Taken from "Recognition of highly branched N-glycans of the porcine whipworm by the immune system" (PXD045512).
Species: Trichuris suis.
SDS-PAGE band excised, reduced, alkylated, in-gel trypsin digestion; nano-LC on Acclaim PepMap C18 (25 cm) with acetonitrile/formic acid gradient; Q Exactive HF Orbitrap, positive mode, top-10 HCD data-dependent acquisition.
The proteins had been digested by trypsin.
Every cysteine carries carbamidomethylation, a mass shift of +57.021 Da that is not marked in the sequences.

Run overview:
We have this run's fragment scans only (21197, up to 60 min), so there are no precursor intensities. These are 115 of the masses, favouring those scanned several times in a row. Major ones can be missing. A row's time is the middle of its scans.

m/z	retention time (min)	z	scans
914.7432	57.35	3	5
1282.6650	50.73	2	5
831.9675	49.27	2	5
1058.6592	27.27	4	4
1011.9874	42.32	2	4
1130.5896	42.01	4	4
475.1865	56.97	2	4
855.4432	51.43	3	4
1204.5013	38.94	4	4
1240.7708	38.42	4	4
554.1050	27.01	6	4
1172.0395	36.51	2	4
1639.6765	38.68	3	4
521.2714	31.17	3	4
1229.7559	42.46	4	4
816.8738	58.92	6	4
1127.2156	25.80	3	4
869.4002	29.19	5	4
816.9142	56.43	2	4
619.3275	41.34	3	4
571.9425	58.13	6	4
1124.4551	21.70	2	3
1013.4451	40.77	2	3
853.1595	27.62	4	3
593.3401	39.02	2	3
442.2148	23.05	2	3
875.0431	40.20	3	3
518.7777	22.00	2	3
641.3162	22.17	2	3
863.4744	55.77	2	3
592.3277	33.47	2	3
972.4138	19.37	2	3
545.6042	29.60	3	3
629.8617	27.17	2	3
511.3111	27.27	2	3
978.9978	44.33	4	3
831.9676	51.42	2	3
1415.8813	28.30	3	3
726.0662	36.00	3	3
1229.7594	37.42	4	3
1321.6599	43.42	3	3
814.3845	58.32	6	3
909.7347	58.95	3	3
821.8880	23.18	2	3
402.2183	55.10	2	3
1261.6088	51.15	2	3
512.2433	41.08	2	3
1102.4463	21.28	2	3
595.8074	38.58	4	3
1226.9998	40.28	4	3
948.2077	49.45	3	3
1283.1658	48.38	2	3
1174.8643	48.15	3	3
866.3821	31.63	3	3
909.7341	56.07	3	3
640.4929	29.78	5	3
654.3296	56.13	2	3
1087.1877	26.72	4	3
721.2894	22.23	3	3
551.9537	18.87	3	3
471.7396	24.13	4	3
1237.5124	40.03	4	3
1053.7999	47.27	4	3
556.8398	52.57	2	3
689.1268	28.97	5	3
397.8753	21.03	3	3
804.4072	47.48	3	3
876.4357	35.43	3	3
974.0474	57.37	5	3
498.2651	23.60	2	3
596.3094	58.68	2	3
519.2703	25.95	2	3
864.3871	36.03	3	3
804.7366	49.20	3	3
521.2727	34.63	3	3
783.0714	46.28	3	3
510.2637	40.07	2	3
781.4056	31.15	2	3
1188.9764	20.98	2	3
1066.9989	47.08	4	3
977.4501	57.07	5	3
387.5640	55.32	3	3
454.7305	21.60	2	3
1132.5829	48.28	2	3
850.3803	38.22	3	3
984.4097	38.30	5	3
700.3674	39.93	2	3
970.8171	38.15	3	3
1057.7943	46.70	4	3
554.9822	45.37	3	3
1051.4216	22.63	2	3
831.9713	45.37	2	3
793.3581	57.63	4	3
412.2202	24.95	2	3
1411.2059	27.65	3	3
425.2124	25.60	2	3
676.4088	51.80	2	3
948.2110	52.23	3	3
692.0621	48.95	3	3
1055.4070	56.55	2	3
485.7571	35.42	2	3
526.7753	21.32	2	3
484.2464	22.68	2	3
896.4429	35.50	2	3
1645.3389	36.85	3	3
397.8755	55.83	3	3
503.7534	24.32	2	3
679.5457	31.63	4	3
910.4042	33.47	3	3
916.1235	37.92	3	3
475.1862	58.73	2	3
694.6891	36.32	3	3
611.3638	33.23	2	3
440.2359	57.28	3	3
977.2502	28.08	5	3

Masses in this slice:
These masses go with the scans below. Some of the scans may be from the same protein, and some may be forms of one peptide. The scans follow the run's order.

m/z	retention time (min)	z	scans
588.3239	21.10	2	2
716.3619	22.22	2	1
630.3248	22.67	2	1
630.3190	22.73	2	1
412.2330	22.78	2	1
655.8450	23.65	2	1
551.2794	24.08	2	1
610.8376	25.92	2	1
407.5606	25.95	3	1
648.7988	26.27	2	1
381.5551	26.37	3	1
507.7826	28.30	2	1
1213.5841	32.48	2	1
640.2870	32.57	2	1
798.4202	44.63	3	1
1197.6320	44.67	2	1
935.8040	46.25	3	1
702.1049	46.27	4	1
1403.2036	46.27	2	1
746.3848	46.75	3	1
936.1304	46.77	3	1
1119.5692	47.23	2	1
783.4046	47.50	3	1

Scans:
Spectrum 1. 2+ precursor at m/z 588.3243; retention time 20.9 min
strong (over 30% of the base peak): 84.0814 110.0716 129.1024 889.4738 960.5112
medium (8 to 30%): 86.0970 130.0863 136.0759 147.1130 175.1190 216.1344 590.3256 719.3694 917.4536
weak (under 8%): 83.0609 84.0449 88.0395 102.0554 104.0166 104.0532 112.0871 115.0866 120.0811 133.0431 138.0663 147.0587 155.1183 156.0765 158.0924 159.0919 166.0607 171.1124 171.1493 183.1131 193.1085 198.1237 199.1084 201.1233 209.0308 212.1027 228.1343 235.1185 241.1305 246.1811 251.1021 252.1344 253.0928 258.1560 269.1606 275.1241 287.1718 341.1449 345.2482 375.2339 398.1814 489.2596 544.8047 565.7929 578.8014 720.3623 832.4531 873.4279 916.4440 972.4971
ID: SKAGLESQISR
Est. probability: 0.99
Other candidates: nothing close
From: Intermediate filament tail domain protein (M513_03707, A0A085NGU4)
Assignments: {"y(1)": 175.1190, "y(3)": 375.2339, "y(5)": 590.3256, "y(6)": 719.3694, "y(7)": 832.4531, "y(8)": 889.4738, "y(9)": 960.5112, "y(10)++": 544.8047, "b(2)": 216.1344, "b(3)": 287.1718, "y(1)-NH3": 158.0924, "b(2)-H2O": 198.1237, "b(2)-NH3": 199.1084, "b(3)-H2O": 269.1606, "E-H2O immonium": 84.0449, "K-NH3 immonium": 84.0814, "L/I immonium": 86.0970, "E immonium": 102.0554, "R-NH3 immonium": 112.0871}

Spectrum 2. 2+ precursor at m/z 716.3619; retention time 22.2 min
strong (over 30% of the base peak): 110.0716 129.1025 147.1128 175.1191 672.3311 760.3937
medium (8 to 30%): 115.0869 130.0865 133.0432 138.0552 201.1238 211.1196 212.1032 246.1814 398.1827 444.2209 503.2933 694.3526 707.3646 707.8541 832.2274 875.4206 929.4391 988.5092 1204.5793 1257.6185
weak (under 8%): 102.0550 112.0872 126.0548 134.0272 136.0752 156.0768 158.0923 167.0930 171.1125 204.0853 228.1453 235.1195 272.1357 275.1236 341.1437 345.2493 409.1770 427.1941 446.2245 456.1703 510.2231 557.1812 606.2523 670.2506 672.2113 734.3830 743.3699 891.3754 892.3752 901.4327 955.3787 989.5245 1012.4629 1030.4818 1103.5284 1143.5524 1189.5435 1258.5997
ID: ARTDLDQETLNR
Est. probability: 0.99
Other candidates: nothing close
From: Intermediate filament tail domain protein (M513_03707, A0A085NGU4)
Assignments: {"y(1)": 175.1191, "y(4)": 503.2933, "y(6)": 760.3937, "y(7)": 875.4206, "y(8)": 988.5092, "y(9)": 1103.5284, "y(10)": 1204.5793, "b(2)": 228.1453, "b(4)": 444.2209, "b(6)": 672.3311, "b(8)": 929.4391, "b(9)": 1030.4818, "b(10)": 1143.5524, "b(11)": 1257.6185, "y(1)-NH3": 158.0923, "y(2)-NH3": 272.1357, "y(6)-NH3": 743.3699, "b(2)-NH3": 211.1196, "b(4)-NH3": 427.1941, "b(9)-H2O": 1012.4629, "a(8)": 901.4327, "prec-H2O++": 707.3646, "prec-NH3++": 707.8541, "E immonium": 102.0550, "R-NH3 immonium": 112.0872}

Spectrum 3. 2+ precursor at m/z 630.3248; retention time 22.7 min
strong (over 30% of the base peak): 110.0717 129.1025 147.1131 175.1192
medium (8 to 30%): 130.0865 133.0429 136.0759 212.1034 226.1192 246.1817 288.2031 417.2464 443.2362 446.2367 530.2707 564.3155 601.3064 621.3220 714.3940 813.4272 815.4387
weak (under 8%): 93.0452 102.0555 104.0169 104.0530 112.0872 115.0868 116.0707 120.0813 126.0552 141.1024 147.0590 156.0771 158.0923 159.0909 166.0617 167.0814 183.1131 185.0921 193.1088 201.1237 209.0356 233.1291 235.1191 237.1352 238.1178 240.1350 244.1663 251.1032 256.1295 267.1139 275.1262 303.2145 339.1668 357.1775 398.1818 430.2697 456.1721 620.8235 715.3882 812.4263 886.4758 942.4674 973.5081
ID: TSPSATLASPGGGR picked at isotope +1
Est. probability: 0.99
Other candidates: nothing close
From: Intermediate filament tail domain protein (M513_03707, A0A085NGU4)
Assignments: {"y(1)": 175.1192, "y(5)": 443.2362, "y(6)": 530.2707, "y(7)": 601.3064, "y(8)": 714.3940, "y(9)": 815.4387, "y(10)": 886.4758, "y(11)": 973.5081, "y(1)-NH3": 158.0923, "prec-H2O++": 620.8235, "int. PGG": 212.1034, "int. PSA-H2O": 238.1178, "int. PSA": 256.1295, "int. PSAT": 357.1775, "R-NH3 immonium": 112.0872, "prec-H2O++ isotope": 621.3220}

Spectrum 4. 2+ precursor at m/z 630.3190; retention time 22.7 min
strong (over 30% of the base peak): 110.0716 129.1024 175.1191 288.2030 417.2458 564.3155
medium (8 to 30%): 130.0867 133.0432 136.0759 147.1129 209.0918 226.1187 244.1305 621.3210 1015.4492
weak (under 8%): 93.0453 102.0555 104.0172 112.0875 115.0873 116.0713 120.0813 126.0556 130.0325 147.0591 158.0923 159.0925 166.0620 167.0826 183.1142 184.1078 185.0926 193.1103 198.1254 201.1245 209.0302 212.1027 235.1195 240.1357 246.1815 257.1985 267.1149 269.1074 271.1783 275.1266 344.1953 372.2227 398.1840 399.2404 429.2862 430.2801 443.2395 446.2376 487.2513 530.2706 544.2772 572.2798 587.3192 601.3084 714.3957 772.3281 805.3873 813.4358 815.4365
ID: TSPSATLASPGGGR picked at isotope +1
Est. probability: 0.90
Other candidates: nothing close
From: Intermediate filament tail domain protein (M513_03707, A0A085NGU4)
Assignments: {"y(1)": 175.1191, "y(5)": 443.2395, "y(6)": 530.2706, "y(7)": 601.3084, "y(8)": 714.3957, "y(9)": 815.4365, "y(11)++": 487.2513, "y(1)-NH3": 158.0923, "prec-NH3++": 621.3210, "R-NH3 immonium": 112.0875}

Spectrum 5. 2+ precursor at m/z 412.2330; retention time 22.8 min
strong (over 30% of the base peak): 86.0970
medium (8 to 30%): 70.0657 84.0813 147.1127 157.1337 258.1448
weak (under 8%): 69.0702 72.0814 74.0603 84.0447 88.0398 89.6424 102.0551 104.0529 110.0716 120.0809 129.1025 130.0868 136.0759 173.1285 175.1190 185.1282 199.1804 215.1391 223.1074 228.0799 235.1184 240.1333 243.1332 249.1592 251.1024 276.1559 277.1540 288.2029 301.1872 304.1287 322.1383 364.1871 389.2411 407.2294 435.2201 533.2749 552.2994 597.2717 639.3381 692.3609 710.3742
ID: LASYIEK
Est. probability: 0.80
Other candidates: LASYLEK (0.15)
From: Intermediate filament tail domain protein (M513_03707, A0A085NGU4)
Assignments under the best match: {"y(1)": 147.1127, "y(2)": 276.1559, "y(3)": 389.2411, "y(4)": 552.2994, "y(5)": 639.3381, "y(6)": 710.3742, "b(2)": 185.1282, "b(4)": 435.2201, "y(1)-H2O": 129.1025, "y(1)-NH3": 130.0868, "y(2)-H2O": 258.1448, "y(6)-H2O": 692.3609, "a(2)": 157.1337, "a(4)": 407.2294, "int. IE-CO": 215.1391, "int. SY-CO": 223.1074, "int. IE": 243.1332, "int. YI-CO": 249.1592, "int. SY": 251.1024, "int. YI": 277.1540, "int. ASY-H2O": 304.1287, "int. ASY": 322.1383, "int. SYI": 364.1871, "E-H2O immonium": 84.0447, "K-NH3 immonium": 84.0813, "L/I immonium": 86.0970, "E immonium": 102.0551, "Y immonium": 136.0759}

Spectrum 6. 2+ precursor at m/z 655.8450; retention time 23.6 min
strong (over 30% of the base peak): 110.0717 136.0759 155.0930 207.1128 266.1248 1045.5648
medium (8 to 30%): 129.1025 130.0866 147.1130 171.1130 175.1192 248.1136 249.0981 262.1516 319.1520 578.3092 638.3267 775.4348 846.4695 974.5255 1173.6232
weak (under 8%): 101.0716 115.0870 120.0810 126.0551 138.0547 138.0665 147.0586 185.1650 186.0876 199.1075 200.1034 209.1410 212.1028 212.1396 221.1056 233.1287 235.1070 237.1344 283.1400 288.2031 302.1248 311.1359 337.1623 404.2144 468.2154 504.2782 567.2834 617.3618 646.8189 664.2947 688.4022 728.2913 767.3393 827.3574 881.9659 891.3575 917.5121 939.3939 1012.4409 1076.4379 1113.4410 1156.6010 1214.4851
ID: HQAGAASAILESR
Est. probability: 0.99
Other candidates: nothing close
From: Intermediate filament tail domain protein (M513_03707, A0A085NGU4)
Assignments: {"y(1)": 175.1192, "y(2)": 262.1516, "y(4)": 504.2782, "y(5)": 617.3618, "y(6)": 688.4022, "y(7)": 775.4348, "y(8)": 846.4695, "y(9)": 917.5121, "y(10)": 974.5255, "y(11)": 1045.5648, "y(12)": 1173.6232, "b(2)": 266.1248, "b(3)": 337.1623, "y(12)-NH3": 1156.6010, "y(12)-H2O++": 578.3092, "b(2)-H2O": 248.1136, "b(2)-NH3": 249.0981, "b(3)-H2O": 319.1520, "int. QA": 200.1034, "Q immonium": 101.0716, "H immonium": 110.0717}

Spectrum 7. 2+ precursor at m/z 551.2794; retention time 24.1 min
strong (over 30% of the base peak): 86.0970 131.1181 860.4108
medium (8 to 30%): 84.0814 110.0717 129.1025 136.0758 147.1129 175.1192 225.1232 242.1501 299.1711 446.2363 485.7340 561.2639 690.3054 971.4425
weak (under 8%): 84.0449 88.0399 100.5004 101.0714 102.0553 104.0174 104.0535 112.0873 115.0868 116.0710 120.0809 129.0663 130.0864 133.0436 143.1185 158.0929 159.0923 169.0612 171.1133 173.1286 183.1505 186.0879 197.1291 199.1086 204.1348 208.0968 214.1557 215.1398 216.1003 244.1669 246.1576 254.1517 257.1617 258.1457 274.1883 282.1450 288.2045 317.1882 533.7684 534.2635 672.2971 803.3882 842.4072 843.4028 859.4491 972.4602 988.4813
ID: LQGLEDEAAR
Est. probability: 0.99
Other candidates: nothing close
From: Intermediate filament tail domain protein (M513_03707, A0A085NGU4)
Assignments: {"y(1)": 175.1192, "y(2)": 246.1576, "y(4)": 446.2363, "y(5)": 561.2639, "y(6)": 690.3054, "y(7)": 803.3882, "y(8)": 860.4108, "b(2)": 242.1501, "b(3)": 299.1711, "y(1)-NH3": 158.0929, "y(6)-H2O": 672.2971, "y(8)-H2O": 842.4072, "y(9)-NH3": 971.4425, "y(9)-H2O++": 485.7340, "b(2)-NH3": 225.1232, "b(3)-NH3": 282.1450, "a(2)": 214.1557, "int. GL-CO": 143.1185, "int. GL": 171.1133, "int. QG": 186.0879, "E-H2O immonium": 84.0449, "L/I immonium": 86.0970, "D immonium": 88.0399, "Q immonium": 101.0714, "E immonium": 102.0553, "R-NH3 immonium": 112.0873}

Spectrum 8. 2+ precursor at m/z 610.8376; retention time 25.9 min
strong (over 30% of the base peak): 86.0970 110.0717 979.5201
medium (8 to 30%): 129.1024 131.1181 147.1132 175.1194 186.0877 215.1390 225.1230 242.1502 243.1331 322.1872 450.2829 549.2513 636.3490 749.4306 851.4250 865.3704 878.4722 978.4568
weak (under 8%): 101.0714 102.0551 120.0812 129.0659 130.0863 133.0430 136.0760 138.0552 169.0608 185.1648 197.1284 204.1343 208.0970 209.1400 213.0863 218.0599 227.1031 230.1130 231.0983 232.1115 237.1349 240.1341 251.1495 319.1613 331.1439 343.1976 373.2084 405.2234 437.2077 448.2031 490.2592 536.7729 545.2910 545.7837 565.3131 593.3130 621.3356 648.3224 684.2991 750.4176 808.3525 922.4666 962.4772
ID: LQTELADFRK
Est. probability: 0.99
Other candidates: nothing close
From: Intermediate filament tail domain protein (M513_03707, A0A085NGU4)
Assignments: {"y(1)": 147.1132, "y(3)": 450.2829, "y(4)": 565.3131, "y(5)": 636.3490, "y(6)": 749.4306, "y(7)": 878.4722, "y(8)": 979.5201, "y(8)++": 490.2592, "b(2)": 242.1502, "b(3)": 343.1976, "y(1)-H2O": 129.1024, "y(1)-NH3": 130.0863, "y(9)-H2O++": 545.2910, "y(9)-NH3++": 545.7837, "b(2)-NH3": 225.1230, "int. TE-H2O": 213.0863, "int. QT": 230.1130, "int. TE": 231.0983, "L/I immonium": 86.0970, "Q immonium": 101.0714, "E immonium": 102.0551, "F immonium": 120.0812}
Further peaks fit a co-eluting peptide: EIIGCVTEDGK [z=2] - y(2) 204.1343, b(2) 243.1331, y(3) 319.1613, y(4) 448.2031, y(5) 549.2513, y(6) 648.3224, y(7) 808.3525, y(8) 865.3704, y(9) 978.4568

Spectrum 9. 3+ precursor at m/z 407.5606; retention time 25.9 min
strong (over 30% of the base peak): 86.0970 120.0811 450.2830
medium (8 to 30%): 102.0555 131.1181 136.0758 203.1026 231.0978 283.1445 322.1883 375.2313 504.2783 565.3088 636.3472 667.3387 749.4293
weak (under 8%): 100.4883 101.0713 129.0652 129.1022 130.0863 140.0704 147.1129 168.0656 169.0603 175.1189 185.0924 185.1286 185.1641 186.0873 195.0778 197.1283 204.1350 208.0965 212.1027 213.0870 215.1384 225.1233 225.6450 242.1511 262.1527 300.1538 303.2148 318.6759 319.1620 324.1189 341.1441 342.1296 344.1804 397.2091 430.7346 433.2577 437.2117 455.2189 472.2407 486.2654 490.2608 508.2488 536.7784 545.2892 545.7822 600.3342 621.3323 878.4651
The same neutral mass as scan 8, in a different charge state and at about the same time. Recurring here: scan 8's b(2), y(1), y(3), y(4), y(5), y(6), y(7) and y(8)++.
ID: LQTELADFRK
Est. probability: 0.99
Other candidates: nothing close
From: Intermediate filament tail domain protein (M513_03707, A0A085NGU4)
Assignments: {"y(1)": 147.1129, "y(2)": 303.2148, "y(3)": 450.2830, "y(3)++": 225.6450, "y(4)": 565.3088, "y(5)": 636.3472, "y(5)++": 318.6759, "y(6)": 749.4293, "y(7)": 878.4651, "y(8)++": 490.2608, "b(2)": 242.1511, "b(4)": 472.2407, "y(1)-H2O": 129.1022, "y(1)-NH3": 130.0863, "y(3)-NH3": 433.2577, "y(7)-H2O++": 430.7346, "y(9)-H2O++": 545.2892, "y(9)-NH3++": 545.7822, "b(2)-NH3": 225.1233, "b(4)-NH3": 455.2189, "int. LA": 185.1286, "int. TE-CO": 203.1026, "int. TE-H2O": 213.0870, "int. TE": 231.0978, "int. LAD": 300.1538, "int. TEL": 344.1804, "L/I immonium": 86.0970, "Q immonium": 101.0713, "E immonium": 102.0555, "F immonium": 120.0811}

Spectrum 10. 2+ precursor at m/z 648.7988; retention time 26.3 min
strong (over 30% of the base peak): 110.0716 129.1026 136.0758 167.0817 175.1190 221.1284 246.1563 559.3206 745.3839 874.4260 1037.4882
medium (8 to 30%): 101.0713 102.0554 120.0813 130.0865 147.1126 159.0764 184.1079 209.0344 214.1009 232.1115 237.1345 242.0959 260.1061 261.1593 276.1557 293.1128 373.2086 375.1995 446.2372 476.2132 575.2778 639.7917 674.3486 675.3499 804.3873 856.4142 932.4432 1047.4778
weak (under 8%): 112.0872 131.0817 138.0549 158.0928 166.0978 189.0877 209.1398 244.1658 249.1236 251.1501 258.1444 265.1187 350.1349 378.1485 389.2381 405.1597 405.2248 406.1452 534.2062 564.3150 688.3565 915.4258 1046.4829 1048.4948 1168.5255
ID: QMYEGELAEAR
Est. probability: 0.99
Other candidates: nothing close
From: Intermediate filament tail domain protein (M513_03707, A0A085NGU4)
Assignments: {"y(1)": 175.1190, "y(2)": 246.1563, "y(3)": 375.1995, "y(4)": 446.2372, "y(5)": 559.3206, "y(6)": 688.3565, "y(7)": 745.3839, "y(8)": 874.4260, "y(9)": 1037.4882, "y(10)": 1168.5255, "b(2)": 260.1061, "y(1)-NH3": 158.0928, "y(8)-H2O": 856.4142, "b(2)-H2O": 242.0959, "b(3)-H2O": 405.1597, "b(3)-NH3": 406.1452, "b(4)-H2O": 534.2062, "a(1)": 101.0713, "a(2)": 232.1115, "prec-H2O++": 639.7917, "int. YE-CO": 265.1187, "int. YE": 293.1128, "int. YEG": 350.1349, "E immonium": 102.0554, "R-NH3 immonium": 112.0872, "Y immonium": 136.0758}

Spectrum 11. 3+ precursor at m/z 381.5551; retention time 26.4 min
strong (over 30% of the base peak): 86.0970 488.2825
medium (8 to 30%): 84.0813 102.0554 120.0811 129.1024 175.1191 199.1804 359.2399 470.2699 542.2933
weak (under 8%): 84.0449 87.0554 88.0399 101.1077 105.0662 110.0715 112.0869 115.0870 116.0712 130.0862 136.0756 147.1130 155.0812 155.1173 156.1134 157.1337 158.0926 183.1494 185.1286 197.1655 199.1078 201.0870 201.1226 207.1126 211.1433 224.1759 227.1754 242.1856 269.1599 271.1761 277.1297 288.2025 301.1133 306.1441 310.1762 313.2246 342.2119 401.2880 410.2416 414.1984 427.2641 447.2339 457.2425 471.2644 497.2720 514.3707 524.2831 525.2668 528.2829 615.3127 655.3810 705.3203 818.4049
ID: KLANDLEALR
Est. probability: 0.99
Other candidates: nothing close
From: Intermediate filament tail domain protein (M513_03707, A0A085NGU4)
Assignments: {"y(1)": 175.1191, "y(2)": 288.2025, "y(3)": 359.2399, "y(4)": 488.2825, "b(2)": 242.1856, "b(3)": 313.2246, "b(4)": 427.2641, "b(5)": 542.2933, "b(6)": 655.3810, "y(1)-NH3": 158.0926, "y(2)-NH3": 271.1761, "y(3)-NH3": 342.2119, "y(4)-H2O": 470.2699, "b(2)-H2O": 224.1759, "b(4)-NH3": 410.2416, "b(5)-H2O": 524.2831, "b(5)-NH3": 525.2668, "a(1)": 101.1077, "int. LA-CO": 157.1337, "int. LA": 185.1286, "int. EA": 201.0870, "int. AND": 301.1133, "int. LAND": 414.1984, "E-H2O immonium": 84.0449, "K-NH3 immonium": 84.0813, "L/I immonium": 86.0970, "N immonium": 87.0554, "D immonium": 88.0399, "E immonium": 102.0554, "R-NH3 immonium": 112.0869}

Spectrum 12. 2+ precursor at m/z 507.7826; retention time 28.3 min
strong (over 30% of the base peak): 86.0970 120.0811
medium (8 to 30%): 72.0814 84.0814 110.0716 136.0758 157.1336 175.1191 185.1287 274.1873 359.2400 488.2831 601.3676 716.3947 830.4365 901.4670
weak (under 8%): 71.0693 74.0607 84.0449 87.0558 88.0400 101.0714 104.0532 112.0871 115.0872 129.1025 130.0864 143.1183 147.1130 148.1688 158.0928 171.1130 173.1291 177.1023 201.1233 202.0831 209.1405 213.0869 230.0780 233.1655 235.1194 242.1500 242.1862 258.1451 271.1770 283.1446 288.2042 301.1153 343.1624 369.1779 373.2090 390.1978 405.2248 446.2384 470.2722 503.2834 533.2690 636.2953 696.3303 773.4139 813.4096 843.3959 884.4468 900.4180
Compared with scan 11, the neutral mass is about 128.09 Da lighter. Shared peaks include that scan's y(1), y(2), y(3) and y(4). Shifted by that mass: that scan's b(3) to 185.1287 (b(2) here).
ID: LANDLEALR
Est. probability: 0.99
Other candidates: nothing close
From: Intermediate filament tail domain protein (M513_03707, A0A085NGU4)
Assignments: {"y(1)": 175.1191, "y(2)": 288.2042, "y(3)": 359.2400, "y(4)": 488.2831, "y(5)": 601.3676, "y(6)": 716.3947, "y(7)": 830.4365, "y(8)": 901.4670, "b(2)": 185.1287, "y(1)-NH3": 158.0928, "y(4)-H2O": 470.2722, "y(7)-NH3": 813.4096, "y(8)-NH3": 884.4468, "a(2)": 157.1336, "a(3)": 271.1770, "int. ND-CO": 202.0831, "int. ND": 230.0780, "int. AND": 301.1153, "int. NDL": 343.1624, "E-H2O immonium": 84.0449, "L/I immonium": 86.0970, "N immonium": 87.0558, "D immonium": 88.0400, "R-NH3 immonium": 112.0871}
Further peaks fit a co-eluting peptide: IGFYSGDVR [z=2] - b(2) 171.1130, y(2) 274.1873, y(4) 446.2384, y(5) 533.2690, y(6) 696.3303, y(7) 843.3959, y(8) 900.4180

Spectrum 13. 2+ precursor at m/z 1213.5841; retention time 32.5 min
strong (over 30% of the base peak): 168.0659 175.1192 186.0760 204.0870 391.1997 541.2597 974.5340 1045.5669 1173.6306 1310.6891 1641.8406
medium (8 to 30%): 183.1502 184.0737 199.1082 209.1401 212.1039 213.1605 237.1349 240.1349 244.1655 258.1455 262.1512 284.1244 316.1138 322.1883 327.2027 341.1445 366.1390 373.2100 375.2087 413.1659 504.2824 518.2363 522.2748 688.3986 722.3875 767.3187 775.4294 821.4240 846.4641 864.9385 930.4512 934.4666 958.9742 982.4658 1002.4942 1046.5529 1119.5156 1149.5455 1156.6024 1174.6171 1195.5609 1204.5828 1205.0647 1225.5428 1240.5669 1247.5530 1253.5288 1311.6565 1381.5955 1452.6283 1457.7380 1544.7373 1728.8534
Relative to scan 6, the neutral mass is about 1115.48 Da heavier. Recurring here: that scan's y(2), y(4), y(6), y(7), y(8), y(10), y(11) and y(12). Moved by the same mass: that scan's b(2) to 1381.5955 (b(13) here), b(3) to 1452.6283 (b(14) here).
ID: STSFSGMSPSFHQAGAASAILESR
Est. probability: 0.99
Other candidates: nothing close
From: Intermediate filament tail domain protein (M513_03707, A0A085NGU4)
Assignments: {"y(1)": 175.1192, "y(2)": 262.1512, "y(3)": 391.1997, "y(4)": 504.2824, "y(6)": 688.3986, "y(7)": 775.4294, "y(8)": 846.4641, "y(10)": 974.5340, "y(11)": 1045.5669, "y(12)": 1173.6306, "y(13)": 1310.6891, "y(14)": 1457.7380, "y(16)": 1641.8406, "y(16)++": 821.4240, "y(17)": 1728.8534, "y(17)++": 864.9385, "y(18)++": 930.4512, "y(19)++": 958.9742, "y(20)++": 1002.4942, "y(22)++": 1119.5156, "b(12)": 1253.5288, "b(13)": 1381.5955, "b(14)": 1452.6283, "y(12)-NH3": 1156.6024, "prec-H2O++": 1204.5828, "prec-NH3++": 1205.0647}

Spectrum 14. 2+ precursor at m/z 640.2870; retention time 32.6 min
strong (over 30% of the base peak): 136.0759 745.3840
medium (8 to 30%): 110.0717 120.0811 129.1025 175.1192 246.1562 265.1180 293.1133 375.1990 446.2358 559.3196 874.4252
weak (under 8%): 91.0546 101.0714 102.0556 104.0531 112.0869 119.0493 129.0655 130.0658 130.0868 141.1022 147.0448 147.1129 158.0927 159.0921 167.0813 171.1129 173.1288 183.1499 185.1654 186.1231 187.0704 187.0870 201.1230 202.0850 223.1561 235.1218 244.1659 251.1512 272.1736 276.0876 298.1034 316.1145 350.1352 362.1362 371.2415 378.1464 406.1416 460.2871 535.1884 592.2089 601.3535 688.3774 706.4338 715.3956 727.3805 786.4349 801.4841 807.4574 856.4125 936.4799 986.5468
Against scan 10, this peptide measures about 17.02 Da lighter. Recurring here: that scan's y(1), y(2), y(3), y(4), y(5), y(7) and y(8).
ID: (-17.03)-QMYEGELAEAR
Est. probability: 0.99
Other candidates: nothing close
From: Intermediate filament tail domain protein (M513_03707, A0A085NGU4)
Assignments: {"y(1)": 175.1192, "y(2)": 246.1562, "y(3)": 375.1990, "y(4)": 446.2358, "y(5)": 559.3196, "y(7)": 745.3840, "y(8)": 874.4252, "b(3)": 406.1416, "b(4)": 535.1884, "b(5)": 592.2089, "y(1)-NH3": 158.0927, "y(7)-H2O": 727.3805, "y(8)-H2O": 856.4125, "a(3)": 378.1464, "int. EG": 187.0704, "int. YE-CO": 265.1180, "int. YE": 293.1133, "int. EGE-H2O": 298.1034, "int. EGE": 316.1145, "int. YEG": 350.1352, "Q immonium": 101.0714, "E immonium": 102.0556, "M immonium": 104.0531, "R-NH3 immonium": 112.0869, "Y immonium": 136.0759}

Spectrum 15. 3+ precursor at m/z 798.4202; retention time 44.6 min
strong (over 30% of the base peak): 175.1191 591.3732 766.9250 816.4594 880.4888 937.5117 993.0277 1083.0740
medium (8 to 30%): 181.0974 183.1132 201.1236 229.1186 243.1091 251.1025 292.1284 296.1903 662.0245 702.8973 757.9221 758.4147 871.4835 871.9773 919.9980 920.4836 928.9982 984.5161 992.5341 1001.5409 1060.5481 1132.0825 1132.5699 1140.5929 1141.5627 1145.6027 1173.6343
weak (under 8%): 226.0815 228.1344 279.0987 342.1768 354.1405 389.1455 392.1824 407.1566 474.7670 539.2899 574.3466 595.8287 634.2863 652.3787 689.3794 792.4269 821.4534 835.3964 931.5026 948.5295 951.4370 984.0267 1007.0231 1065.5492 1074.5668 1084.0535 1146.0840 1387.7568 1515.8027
ID: IDYQNQVQTLLEEIDFIRR
Est. probability: 0.99
Other candidates: nothing close
From: Intermediate filament tail domain protein (M513_03707, A0A085NGU4)
Assignments: {"y(1)": 175.1191, "y(4)": 591.3732, "y(4)++": 296.1903, "y(7)": 948.5295, "y(7)++": 474.7670, "y(8)++": 539.2899, "y(9)++": 595.8287, "y(10)++": 652.3787, "y(11)++": 702.8973, "y(12)++": 766.9250, "y(13)++": 816.4594, "y(14)++": 880.4888, "y(15)++": 937.5117, "y(16)++": 1001.5409, "y(17)++": 1083.0740, "y(18)++": 1140.5929, "b(2)": 229.1186, "b(3)": 392.1824, "b(5)": 634.2863, "y(4)-NH3": 574.3466, "y(5)-NH3": 689.3794, "y(7)-NH3": 931.5026, "y(8)-NH3": 1060.5481, "y(9)-NH3": 1173.6343, "y(11)-NH3": 1387.7568, "y(12)-H2O++": 757.9221, "y(12)-NH3++": 758.4147, "y(14)-H2O++": 871.4835, "y(14)-NH3++": 871.9773, "y(15)-NH3++": 928.9982, "y(16)-H2O++": 992.5341, "y(16)-NH3++": 993.0277, "y(17)-NH3++": 1074.5668, "y(18)-NH3++": 1132.0825, "a(2)": 201.1236, "int. QV": 228.1344, "int. QN": 243.1091, "int. DY-CO": 251.1025, "int. DY": 279.0987, "int. YQ": 292.1284, "int. NQV": 342.1768, "int. DYQ": 407.1566}

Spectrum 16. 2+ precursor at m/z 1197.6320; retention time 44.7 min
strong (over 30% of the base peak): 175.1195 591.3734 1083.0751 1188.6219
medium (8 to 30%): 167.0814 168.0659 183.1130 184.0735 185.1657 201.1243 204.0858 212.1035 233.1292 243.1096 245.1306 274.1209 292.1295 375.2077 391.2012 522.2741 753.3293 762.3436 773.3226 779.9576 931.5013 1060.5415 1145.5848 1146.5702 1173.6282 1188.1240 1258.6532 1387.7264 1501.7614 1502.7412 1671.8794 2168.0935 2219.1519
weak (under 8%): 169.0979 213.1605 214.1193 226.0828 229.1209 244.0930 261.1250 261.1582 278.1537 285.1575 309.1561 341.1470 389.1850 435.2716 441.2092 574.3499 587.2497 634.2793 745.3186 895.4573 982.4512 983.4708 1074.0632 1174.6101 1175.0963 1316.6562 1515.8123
ID: IDYQNQVQTLLEEIDFIRR picked at isotope +1
Est. probability: 0.90
Other candidates: nothing close
From: Intermediate filament tail domain protein (M513_03707, A0A085NGU4)
Assignments: {"y(1)": 175.1195, "y(4)": 591.3734, "y(17)++": 1083.0751, "b(2)": 229.1209, "b(5)": 634.2793, "b(6)": 762.3436, "b(18)": 2219.1519, "y(4)-NH3": 574.3499, "y(7)-NH3": 931.5013, "y(8)-NH3": 1060.5415, "y(9)-NH3": 1173.6282, "y(12)-NH3": 1515.8123, "y(17)-H2O++": 1074.0632, "b(6)-NH3": 745.3186, "a(2)": 201.1243, "prec-H2O++": 1188.1240, "prec-NH3++": 1188.6219, "int. QN": 243.1096, "int. FI": 261.1582, "int. YQ": 292.1295}

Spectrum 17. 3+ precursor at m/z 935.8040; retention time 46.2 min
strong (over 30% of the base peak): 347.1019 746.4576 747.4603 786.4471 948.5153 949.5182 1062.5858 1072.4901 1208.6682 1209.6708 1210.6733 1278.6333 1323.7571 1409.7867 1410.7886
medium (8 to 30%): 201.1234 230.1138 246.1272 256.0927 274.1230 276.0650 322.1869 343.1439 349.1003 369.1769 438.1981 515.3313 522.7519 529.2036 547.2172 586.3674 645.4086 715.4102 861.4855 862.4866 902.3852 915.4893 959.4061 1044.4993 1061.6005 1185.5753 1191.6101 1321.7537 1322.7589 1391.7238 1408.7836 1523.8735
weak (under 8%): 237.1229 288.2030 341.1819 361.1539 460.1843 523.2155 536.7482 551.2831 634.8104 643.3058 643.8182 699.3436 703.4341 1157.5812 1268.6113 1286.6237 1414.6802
ID: EGDRESIDGLLTQLSEFEAEANLLR
Est. probability: 0.99
Other candidates: nothing close
From: Intermediate filament tail domain protein (M513_03707, A0A085NGU4)
Assignments: {"y(2)": 288.2030, "y(4)": 515.3313, "y(5)": 586.3674, "y(6)": 715.4102, "y(7)": 786.4471, "y(8)": 915.4893, "y(10)": 1191.6101, "y(11)": 1278.6333, "y(12)": 1391.7238, "b(8)": 902.3852, "b(9)": 959.4061, "b(10)": 1072.4901, "b(10)++": 536.7482, "b(11)": 1185.5753, "b(12)": 1286.6237, "b(12)++": 643.8182, "b(13)": 1414.6802, "b(12)-H2O": 1268.6113, "b(12)-H2O++": 634.8104, "a(10)": 1044.4993, "a(11)": 1157.5812}
Further peaks fit a co-eluting peptide: ADCLSIFLSDTPLLFR [z=2] - y(2) 322.1869, b(3) 347.1019, b(4) 460.1843, b(5) 547.2172, y(5) 645.4086, y(6) 746.4576, y(7) 861.4855, y(8) 948.5153, y(9) 1061.6005, y(10) 1208.6682, y(11) 1321.7537, y(12) 1408.7836

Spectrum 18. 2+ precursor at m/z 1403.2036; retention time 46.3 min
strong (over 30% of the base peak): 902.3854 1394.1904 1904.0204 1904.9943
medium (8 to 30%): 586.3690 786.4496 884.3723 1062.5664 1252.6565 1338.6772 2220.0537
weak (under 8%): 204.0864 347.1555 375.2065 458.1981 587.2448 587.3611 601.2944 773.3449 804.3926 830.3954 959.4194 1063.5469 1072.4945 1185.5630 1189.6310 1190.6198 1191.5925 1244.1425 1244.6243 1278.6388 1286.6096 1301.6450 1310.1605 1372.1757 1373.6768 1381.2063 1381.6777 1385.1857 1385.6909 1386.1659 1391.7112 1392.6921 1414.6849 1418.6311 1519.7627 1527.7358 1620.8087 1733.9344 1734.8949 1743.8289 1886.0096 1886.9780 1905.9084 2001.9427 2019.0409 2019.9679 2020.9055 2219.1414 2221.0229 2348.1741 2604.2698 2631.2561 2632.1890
The same neutral mass as scan 17, at another charge and at about the same time. Recurring here: scan 17's b(11), b(12), b(13), y(5), y(7), y(10), y(11) and y(12).
ID: EGDRESIDGLLTQLSEFEAEANLLR
Est. probability: 0.99
Other candidates: nothing close
From: Intermediate filament tail domain protein (M513_03707, A0A085NGU4)
Assignments: {"y(5)": 586.3690, "y(7)": 786.4496, "y(9)": 1062.5664, "y(10)": 1191.5925, "y(11)": 1278.6388, "y(12)": 1391.7112, "y(13)": 1519.7627, "y(14)": 1620.8087, "y(15)": 1733.9344, "y(17)": 1904.0204, "y(18)": 2019.0409, "y(20)": 2219.1414, "y(21)": 2348.1741, "y(22)++": 1252.6565, "y(23)++": 1310.1605, "y(24)++": 1338.6772, "b(4)": 458.1981, "b(5)": 587.2448, "b(8)": 902.3854, "b(9)": 959.4194, "b(10)": 1072.4945, "b(11)": 1185.5630, "b(12)": 1286.6096, "b(13)": 1414.6849, "b(14)": 1527.7358, "b(16)": 1743.8289, "b(18)": 2019.9679, "b(20)": 2220.0537, "b(24)": 2631.2561, "y(17)-H2O": 1886.0096, "y(17)-NH3": 1886.9780, "y(22)-NH3++": 1244.1425, "y(23)-NH3++": 1301.6450, "b(8)-H2O": 884.3723, "b(18)-H2O": 2001.9427, "prec-H2O++": 1394.1904}

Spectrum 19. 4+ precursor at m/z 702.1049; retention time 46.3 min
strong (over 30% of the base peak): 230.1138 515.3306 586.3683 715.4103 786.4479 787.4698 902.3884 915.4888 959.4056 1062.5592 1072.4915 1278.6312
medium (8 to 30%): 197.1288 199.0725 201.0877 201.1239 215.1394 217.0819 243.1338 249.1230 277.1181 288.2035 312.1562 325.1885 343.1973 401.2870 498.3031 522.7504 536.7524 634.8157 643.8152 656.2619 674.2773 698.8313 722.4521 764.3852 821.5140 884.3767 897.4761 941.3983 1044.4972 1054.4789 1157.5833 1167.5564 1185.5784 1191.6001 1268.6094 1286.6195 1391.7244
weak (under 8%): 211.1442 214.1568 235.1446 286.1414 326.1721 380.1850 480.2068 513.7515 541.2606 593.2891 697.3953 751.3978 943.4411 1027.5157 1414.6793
The same neutral mass as scan 17, in a different charge state and at about the same time. Recurring here: that scan's y(4), y(5), y(6), y(7), y(8), y(10), y(11) and y(12).
ID: EGDRESIDGLLTQLSEFEAEANLLR
Est. probability: 0.99
Other candidates: nothing close
From: Intermediate filament tail domain protein (M513_03707, A0A085NGU4)
Assignments: {"y(2)": 288.2035, "y(3)": 401.2870, "y(4)": 515.3306, "y(5)": 586.3683, "y(6)": 715.4103, "y(7)": 786.4479, "y(8)": 915.4888, "y(9)": 1062.5592, "y(10)": 1191.6001, "y(11)": 1278.6312, "y(12)": 1391.7244, "b(6)": 674.2773, "b(8)": 902.3884, "b(9)": 959.4056, "b(9)++": 480.2068, "b(10)": 1072.4915, "b(10)++": 536.7524, "b(11)": 1185.5784, "b(11)++": 593.2891, "b(12)": 1286.6195, "b(12)++": 643.8152, "b(13)": 1414.6793, "b(14)++": 764.3852, "y(4)-NH3": 498.3031, "y(6)-H2O": 697.3953, "y(8)-H2O": 897.4761, "b(6)-H2O": 656.2619, "b(8)-H2O": 884.3767, "b(9)-H2O": 941.3983, "b(10)-H2O": 1054.4789, "b(11)-H2O": 1167.5564, "b(12)-H2O": 1268.6094, "b(12)-H2O++": 634.8157, "a(10)": 1044.4972, "a(11)": 1157.5833, "int. LT-H2O": 197.1288, "int. ES-H2O": 199.0725, "int. EA": 201.0877, "int. SI": 201.1239, "int. LT": 215.1394, "int. ES": 217.0819, "int. TQ": 230.1138, "int. EF-CO": 249.1230, "int. EF": 277.1181, "int. IDG": 286.1414, "int. LTQ-H2O": 325.1885, "int. LTQ": 343.1973}

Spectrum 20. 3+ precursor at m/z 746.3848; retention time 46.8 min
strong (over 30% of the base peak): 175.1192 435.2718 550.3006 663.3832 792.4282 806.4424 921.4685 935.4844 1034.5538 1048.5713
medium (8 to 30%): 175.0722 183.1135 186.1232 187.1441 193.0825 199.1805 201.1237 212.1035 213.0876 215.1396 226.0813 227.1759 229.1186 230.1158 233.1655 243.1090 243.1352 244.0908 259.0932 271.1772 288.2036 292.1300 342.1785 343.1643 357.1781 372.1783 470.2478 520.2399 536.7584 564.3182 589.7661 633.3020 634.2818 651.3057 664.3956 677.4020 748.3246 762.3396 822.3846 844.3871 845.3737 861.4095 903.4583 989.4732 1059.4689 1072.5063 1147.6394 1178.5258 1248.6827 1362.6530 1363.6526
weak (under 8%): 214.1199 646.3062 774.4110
Compared with scan 15, the neutral mass is about 156.11 Da lighter. Shared peaks include that scan's b(2), b(5) and y(1). Shifted by that mass: that scan's y(4) to 435.2718 (y(3) here), y(7) to 792.4282 (y(6) here).
ID: IDYQNQVQTLLEEIDFIR
Est. probability: 0.99
Other candidates: nothing close
From: Intermediate filament tail domain protein (M513_03707, A0A085NGU4)
Assignments: {"y(1)": 175.1192, "y(2)": 288.2036, "y(3)": 435.2718, "y(4)": 550.3006, "y(5)": 663.3832, "y(6)": 792.4282, "y(7)": 921.4685, "y(8)": 1034.5538, "y(9)": 1147.6394, "y(10)": 1248.6827, "b(2)": 229.1186, "b(4)": 520.2399, "b(5)": 634.2818, "b(6)": 762.3396, "b(7)": 861.4095, "b(8)": 989.4732, "y(2)-NH3": 271.1772, "y(6)-H2O": 774.4110, "y(7)-H2O": 903.4583, "b(7)-NH3": 844.3871, "b(9)-H2O": 1072.5063, "a(2)": 201.1237, "int. TL-CO": 187.1441, "int. LL-CO": 199.1805, "int. QT-H2O": 212.1035, "int. TL": 215.1396, "int. LL": 227.1759, "int. QT": 230.1158, "int. QN": 243.1090, "int. LE": 243.1352, "int. EE": 259.0932, "int. YQ": 292.1300, "int. NQV": 342.1785, "int. LEE": 372.1783}

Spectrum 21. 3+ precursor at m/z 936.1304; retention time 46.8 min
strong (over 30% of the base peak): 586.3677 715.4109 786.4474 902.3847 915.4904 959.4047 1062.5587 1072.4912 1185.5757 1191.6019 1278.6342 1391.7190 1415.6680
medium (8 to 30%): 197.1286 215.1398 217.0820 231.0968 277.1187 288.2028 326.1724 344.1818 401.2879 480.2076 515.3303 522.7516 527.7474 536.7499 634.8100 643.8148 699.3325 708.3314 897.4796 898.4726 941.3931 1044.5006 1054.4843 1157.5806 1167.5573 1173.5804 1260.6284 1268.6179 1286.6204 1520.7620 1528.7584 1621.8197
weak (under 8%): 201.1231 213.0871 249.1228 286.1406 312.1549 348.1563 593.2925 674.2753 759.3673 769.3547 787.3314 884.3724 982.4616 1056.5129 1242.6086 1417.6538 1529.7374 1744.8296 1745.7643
Compared with scan 18, the neutral mass is about 0.98 Da heavier. The peaks in common include that scan's b(11), b(12), y(5), y(7), y(9), y(10), y(11) and y(12). Moved by the same mass: that scan's b(13) to 1415.6680, b(16) to 1744.8296, y(13) to 1520.7620, y(14) to 1621.8197.
ID: EGDRESIDGLLTQ(+0.98)LSEFEAEANLLR
Est. probability: 0.99
Other candidates: nothing close
From: Intermediate filament tail domain protein (M513_03707, A0A085NGU4)
Assignments: {"y(2)": 288.2028, "y(3)": 401.2879, "y(4)": 515.3303, "y(5)": 586.3677, "y(6)": 715.4109, "y(7)": 786.4474, "y(8)": 915.4904, "y(9)": 1062.5587, "y(10)": 1191.6019, "y(11)": 1278.6342, "y(12)": 1391.7190, "y(13)": 1520.7620, "y(14)": 1621.8197, "b(6)": 674.2753, "b(8)": 902.3847, "b(9)": 959.4047, "b(9)++": 480.2076, "b(10)": 1072.4912, "b(10)++": 536.7499, "b(11)": 1185.5757, "b(11)++": 593.2925, "b(12)": 1286.6204, "b(12)++": 643.8148, "b(13)": 1415.6680, "b(13)++": 708.3314, "b(14)": 1528.7584, "b(16)": 1744.8296, "y(8)-H2O": 897.4796, "y(8)-NH3": 898.4726, "y(11)-H2O": 1260.6284, "b(7)-H2O": 769.3547, "b(8)-H2O": 884.3724, "b(9)-H2O": 941.3931, "b(10)-H2O": 1054.4843, "b(10)-H2O++": 527.7474, "b(11)-H2O": 1167.5573, "b(12)-H2O": 1268.6179, "b(12)-H2O++": 634.8100, "b(13)-H2O++": 699.3325, "a(10)": 1044.5006, "a(11)": 1157.5806, "int. LT-H2O": 197.1286, "int. SI": 201.1231, "int. TQ(+0.98)-H2O": 213.0871, "int. LT": 215.1398, "int. ES": 217.0820, "int. TQ(+0.98)": 231.0968, "int. EF-CO": 249.1228, "int. EF": 277.1187, "int. IDG": 286.1406, "int. LTQ(+0.98)-H2O": 326.1724, "int. LTQ(+0.98)": 344.1818, "int. FEA": 348.1563}

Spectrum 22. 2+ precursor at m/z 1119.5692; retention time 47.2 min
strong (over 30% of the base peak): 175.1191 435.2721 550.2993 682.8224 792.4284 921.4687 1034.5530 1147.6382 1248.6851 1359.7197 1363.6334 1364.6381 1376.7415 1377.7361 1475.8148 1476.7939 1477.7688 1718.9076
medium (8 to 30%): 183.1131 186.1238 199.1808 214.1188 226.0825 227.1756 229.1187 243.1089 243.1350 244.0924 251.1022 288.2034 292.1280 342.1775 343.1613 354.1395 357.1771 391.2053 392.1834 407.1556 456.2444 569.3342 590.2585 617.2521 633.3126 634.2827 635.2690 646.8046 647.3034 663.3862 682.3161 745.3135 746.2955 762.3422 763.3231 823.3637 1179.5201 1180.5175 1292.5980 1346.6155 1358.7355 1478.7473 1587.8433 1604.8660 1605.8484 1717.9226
Relative to scan 20, the neutral mass is about 0.99 Da heavier. The peaks in common include that scan's y(3), y(4), y(5), y(6), y(7), y(8), y(9) and y(10). Shifted by that mass: scan 20's b(6) to 763.3231.
ID: IDYQNQ(+0.98)VQTLLEEIDFIR
Est. probability: 0.85
Other candidates: nothing close
From: Intermediate filament tail domain protein (M513_03707, A0A085NGU4)
Assignments: {"y(1)": 175.1191, "y(2)": 288.2034, "y(3)": 435.2721, "y(4)": 550.2993, "y(5)": 663.3862, "y(6)": 792.4284, "y(7)": 921.4687, "y(8)": 1034.5530, "y(9)": 1147.6382, "y(10)": 1248.6851, "y(11)": 1376.7415, "y(12)": 1475.8148, "y(13)": 1604.8660, "y(14)": 1718.9076, "b(2)": 229.1187, "b(3)": 392.1834, "b(5)": 634.2827, "b(6)": 763.3231, "y(11)-H2O": 1358.7355, "y(11)-NH3": 1359.7197, "b(5)-NH3": 617.2521, "b(6)-H2O": 745.3135, "b(6)-NH3": 746.2955, "int. LL-CO": 199.1808, "int. LL": 227.1756, "int. QN": 243.1089, "int. LE": 243.1350, "int. NQ(+0.98)": 244.0924, "int. YQ": 292.1280, "int. NQ(+0.98)V": 343.1613, "int. Q(+0.98)VQ": 357.1771, "int. DYQ": 407.1556}

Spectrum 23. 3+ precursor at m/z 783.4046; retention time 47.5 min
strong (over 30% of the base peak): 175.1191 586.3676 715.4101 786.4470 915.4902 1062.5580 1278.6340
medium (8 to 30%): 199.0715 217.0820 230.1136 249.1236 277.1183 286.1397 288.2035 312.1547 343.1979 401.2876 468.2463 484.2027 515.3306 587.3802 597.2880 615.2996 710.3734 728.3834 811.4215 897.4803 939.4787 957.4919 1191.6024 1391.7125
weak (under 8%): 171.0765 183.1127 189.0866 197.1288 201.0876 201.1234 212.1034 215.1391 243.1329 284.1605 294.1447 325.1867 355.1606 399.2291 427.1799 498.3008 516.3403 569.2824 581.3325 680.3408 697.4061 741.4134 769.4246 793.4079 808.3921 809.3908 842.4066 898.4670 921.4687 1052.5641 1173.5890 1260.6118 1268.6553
Against scan 17, the neutral mass is about 457.20 Da lighter. Recurring here: scan 17's y(4), y(5), y(6), y(7), y(8), y(10), y(11) and y(12). Moved by the same mass: that scan's b(10) to 615.2996 (b(6) here), b(11) to 728.3834 (b(7) here), b(13) to 957.4919 (b(9) here).
ID: ESIDGLLTQLSEFEAEANLLR
Est. probability: 0.99
Other candidates: nothing close
From: Intermediate filament tail domain protein (M513_03707, A0A085NGU4)
Assignments: {"y(1)": 175.1191, "y(2)": 288.2035, "y(3)": 401.2876, "y(4)": 515.3306, "y(5)": 586.3676, "y(6)": 715.4101, "y(7)": 786.4470, "y(8)": 915.4902, "y(9)": 1062.5580, "y(10)": 1191.6024, "y(11)": 1278.6340, "y(12)": 1391.7125, "b(2)": 217.0820, "b(6)": 615.2996, "b(7)": 728.3834, "b(9)": 957.4919, "y(4)-NH3": 498.3008, "y(6)-H2O": 697.4061, "y(7)-NH3": 769.4246, "y(8)-H2O": 897.4803, "y(8)-NH3": 898.4670, "y(10)-H2O": 1173.5890, "y(11)-H2O": 1260.6118, "b(2)-H2O": 199.0715, "b(3)-H2O": 312.1547, "b(4)-H2O": 427.1799, "b(5)-H2O": 484.2027, "b(6)-H2O": 597.2880, "b(7)-H2O": 710.3734, "b(8)-H2O": 811.4215, "b(9)-H2O": 939.4787, "b(10)-H2O": 1052.5641, "a(2)": 189.0866, "int. SI-H2O": 183.1127, "int. LT-H2O": 197.1288, "int. EA": 201.0876, "int. SI": 201.1234, "int. TQ-H2O": 212.1034, "int. LT": 215.1391, "int. TQ": 230.1136, "int. EF-CO": 249.1236, "int. EF": 277.1183, "int. IDG": 286.1397, "int. LTQ-H2O": 325.1867, "int. LTQ": 343.1979}

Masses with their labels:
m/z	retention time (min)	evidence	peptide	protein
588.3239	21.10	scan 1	SKAGLESQISR	Intermediate filament tail domain protein (A0A085NGU4)
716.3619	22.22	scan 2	ARTDLDQETLNR	Intermediate filament tail domain protein (A0A085NGU4)
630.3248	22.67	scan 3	TSPSATLASPGGGR picked at isotope +1	Intermediate filament tail domain protein (A0A085NGU4)
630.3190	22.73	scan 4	TSPSATLASPGGGR picked at isotope +1	Intermediate filament tail domain protein (A0A085NGU4)
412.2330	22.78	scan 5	LASYIEK (I or L uncertain)	Intermediate filament tail domain protein (A0A085NGU4)
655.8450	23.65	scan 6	HQAGAASAILESR	Intermediate filament tail domain protein (A0A085NGU4)
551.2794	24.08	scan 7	LQGLEDEAAR	Intermediate filament tail domain protein (A0A085NGU4)
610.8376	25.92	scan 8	LQTELADFRK	Intermediate filament tail domain protein (A0A085NGU4)
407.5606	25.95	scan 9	LQTELADFRK	Intermediate filament tail domain protein (A0A085NGU4)
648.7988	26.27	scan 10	QMYEGELAEAR	Intermediate filament tail domain protein (A0A085NGU4)
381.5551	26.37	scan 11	KLANDLEALR	Intermediate filament tail domain protein (A0A085NGU4)
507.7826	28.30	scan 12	LANDLEALR	Intermediate filament tail domain protein (A0A085NGU4)
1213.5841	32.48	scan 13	STSFSGMSPSFHQAGAASAILESR	Intermediate filament tail domain protein (A0A085NGU4)
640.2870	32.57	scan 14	(-17.03)-QMYEGELAEAR	Intermediate filament tail domain protein (A0A085NGU4)
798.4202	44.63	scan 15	IDYQNQVQTLLEEIDFIRR	Intermediate filament tail domain protein (A0A085NGU4)
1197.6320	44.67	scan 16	IDYQNQVQTLLEEIDFIRR picked at isotope +1	Intermediate filament tail domain protein (A0A085NGU4)
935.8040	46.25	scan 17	EGDRESIDGLLTQLSEFEAEANLLR	Intermediate filament tail domain protein (A0A085NGU4)
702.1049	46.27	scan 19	EGDRESIDGLLTQLSEFEAEANLLR	Intermediate filament tail domain protein (A0A085NGU4)
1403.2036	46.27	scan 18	EGDRESIDGLLTQLSEFEAEANLLR	Intermediate filament tail domain protein (A0A085NGU4)
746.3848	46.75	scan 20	IDYQNQVQTLLEEIDFIR	Intermediate filament tail domain protein (A0A085NGU4)
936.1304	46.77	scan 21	EGDRESIDGLLTQ(+0.98)LSEFEAEANLLR	Intermediate filament tail domain protein (A0A085NGU4)
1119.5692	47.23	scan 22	IDYQNQ(+0.98)VQTLLEEIDFIR	Intermediate filament tail domain protein (A0A085NGU4)
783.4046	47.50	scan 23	ESIDGLLTQLSEFEAEANLLR	Intermediate filament tail domain protein (A0A085NGU4)

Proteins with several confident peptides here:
- Scans 1, 2, 3, 4, 5, 6, 7, 8, 9, 10, 11, 12, 13, 14, 15, 16, 17, 18, 19, 20, 21, 22 and 23: 15 peptides of Intermediate filament tail domain protein (M513_03707, A0A085NGU4). These scans cover residues 60-73, 83-106, 120-126, 136-145, 157-167, 176-196, 206-230, 233-242 and 257-287 of its 655 residues.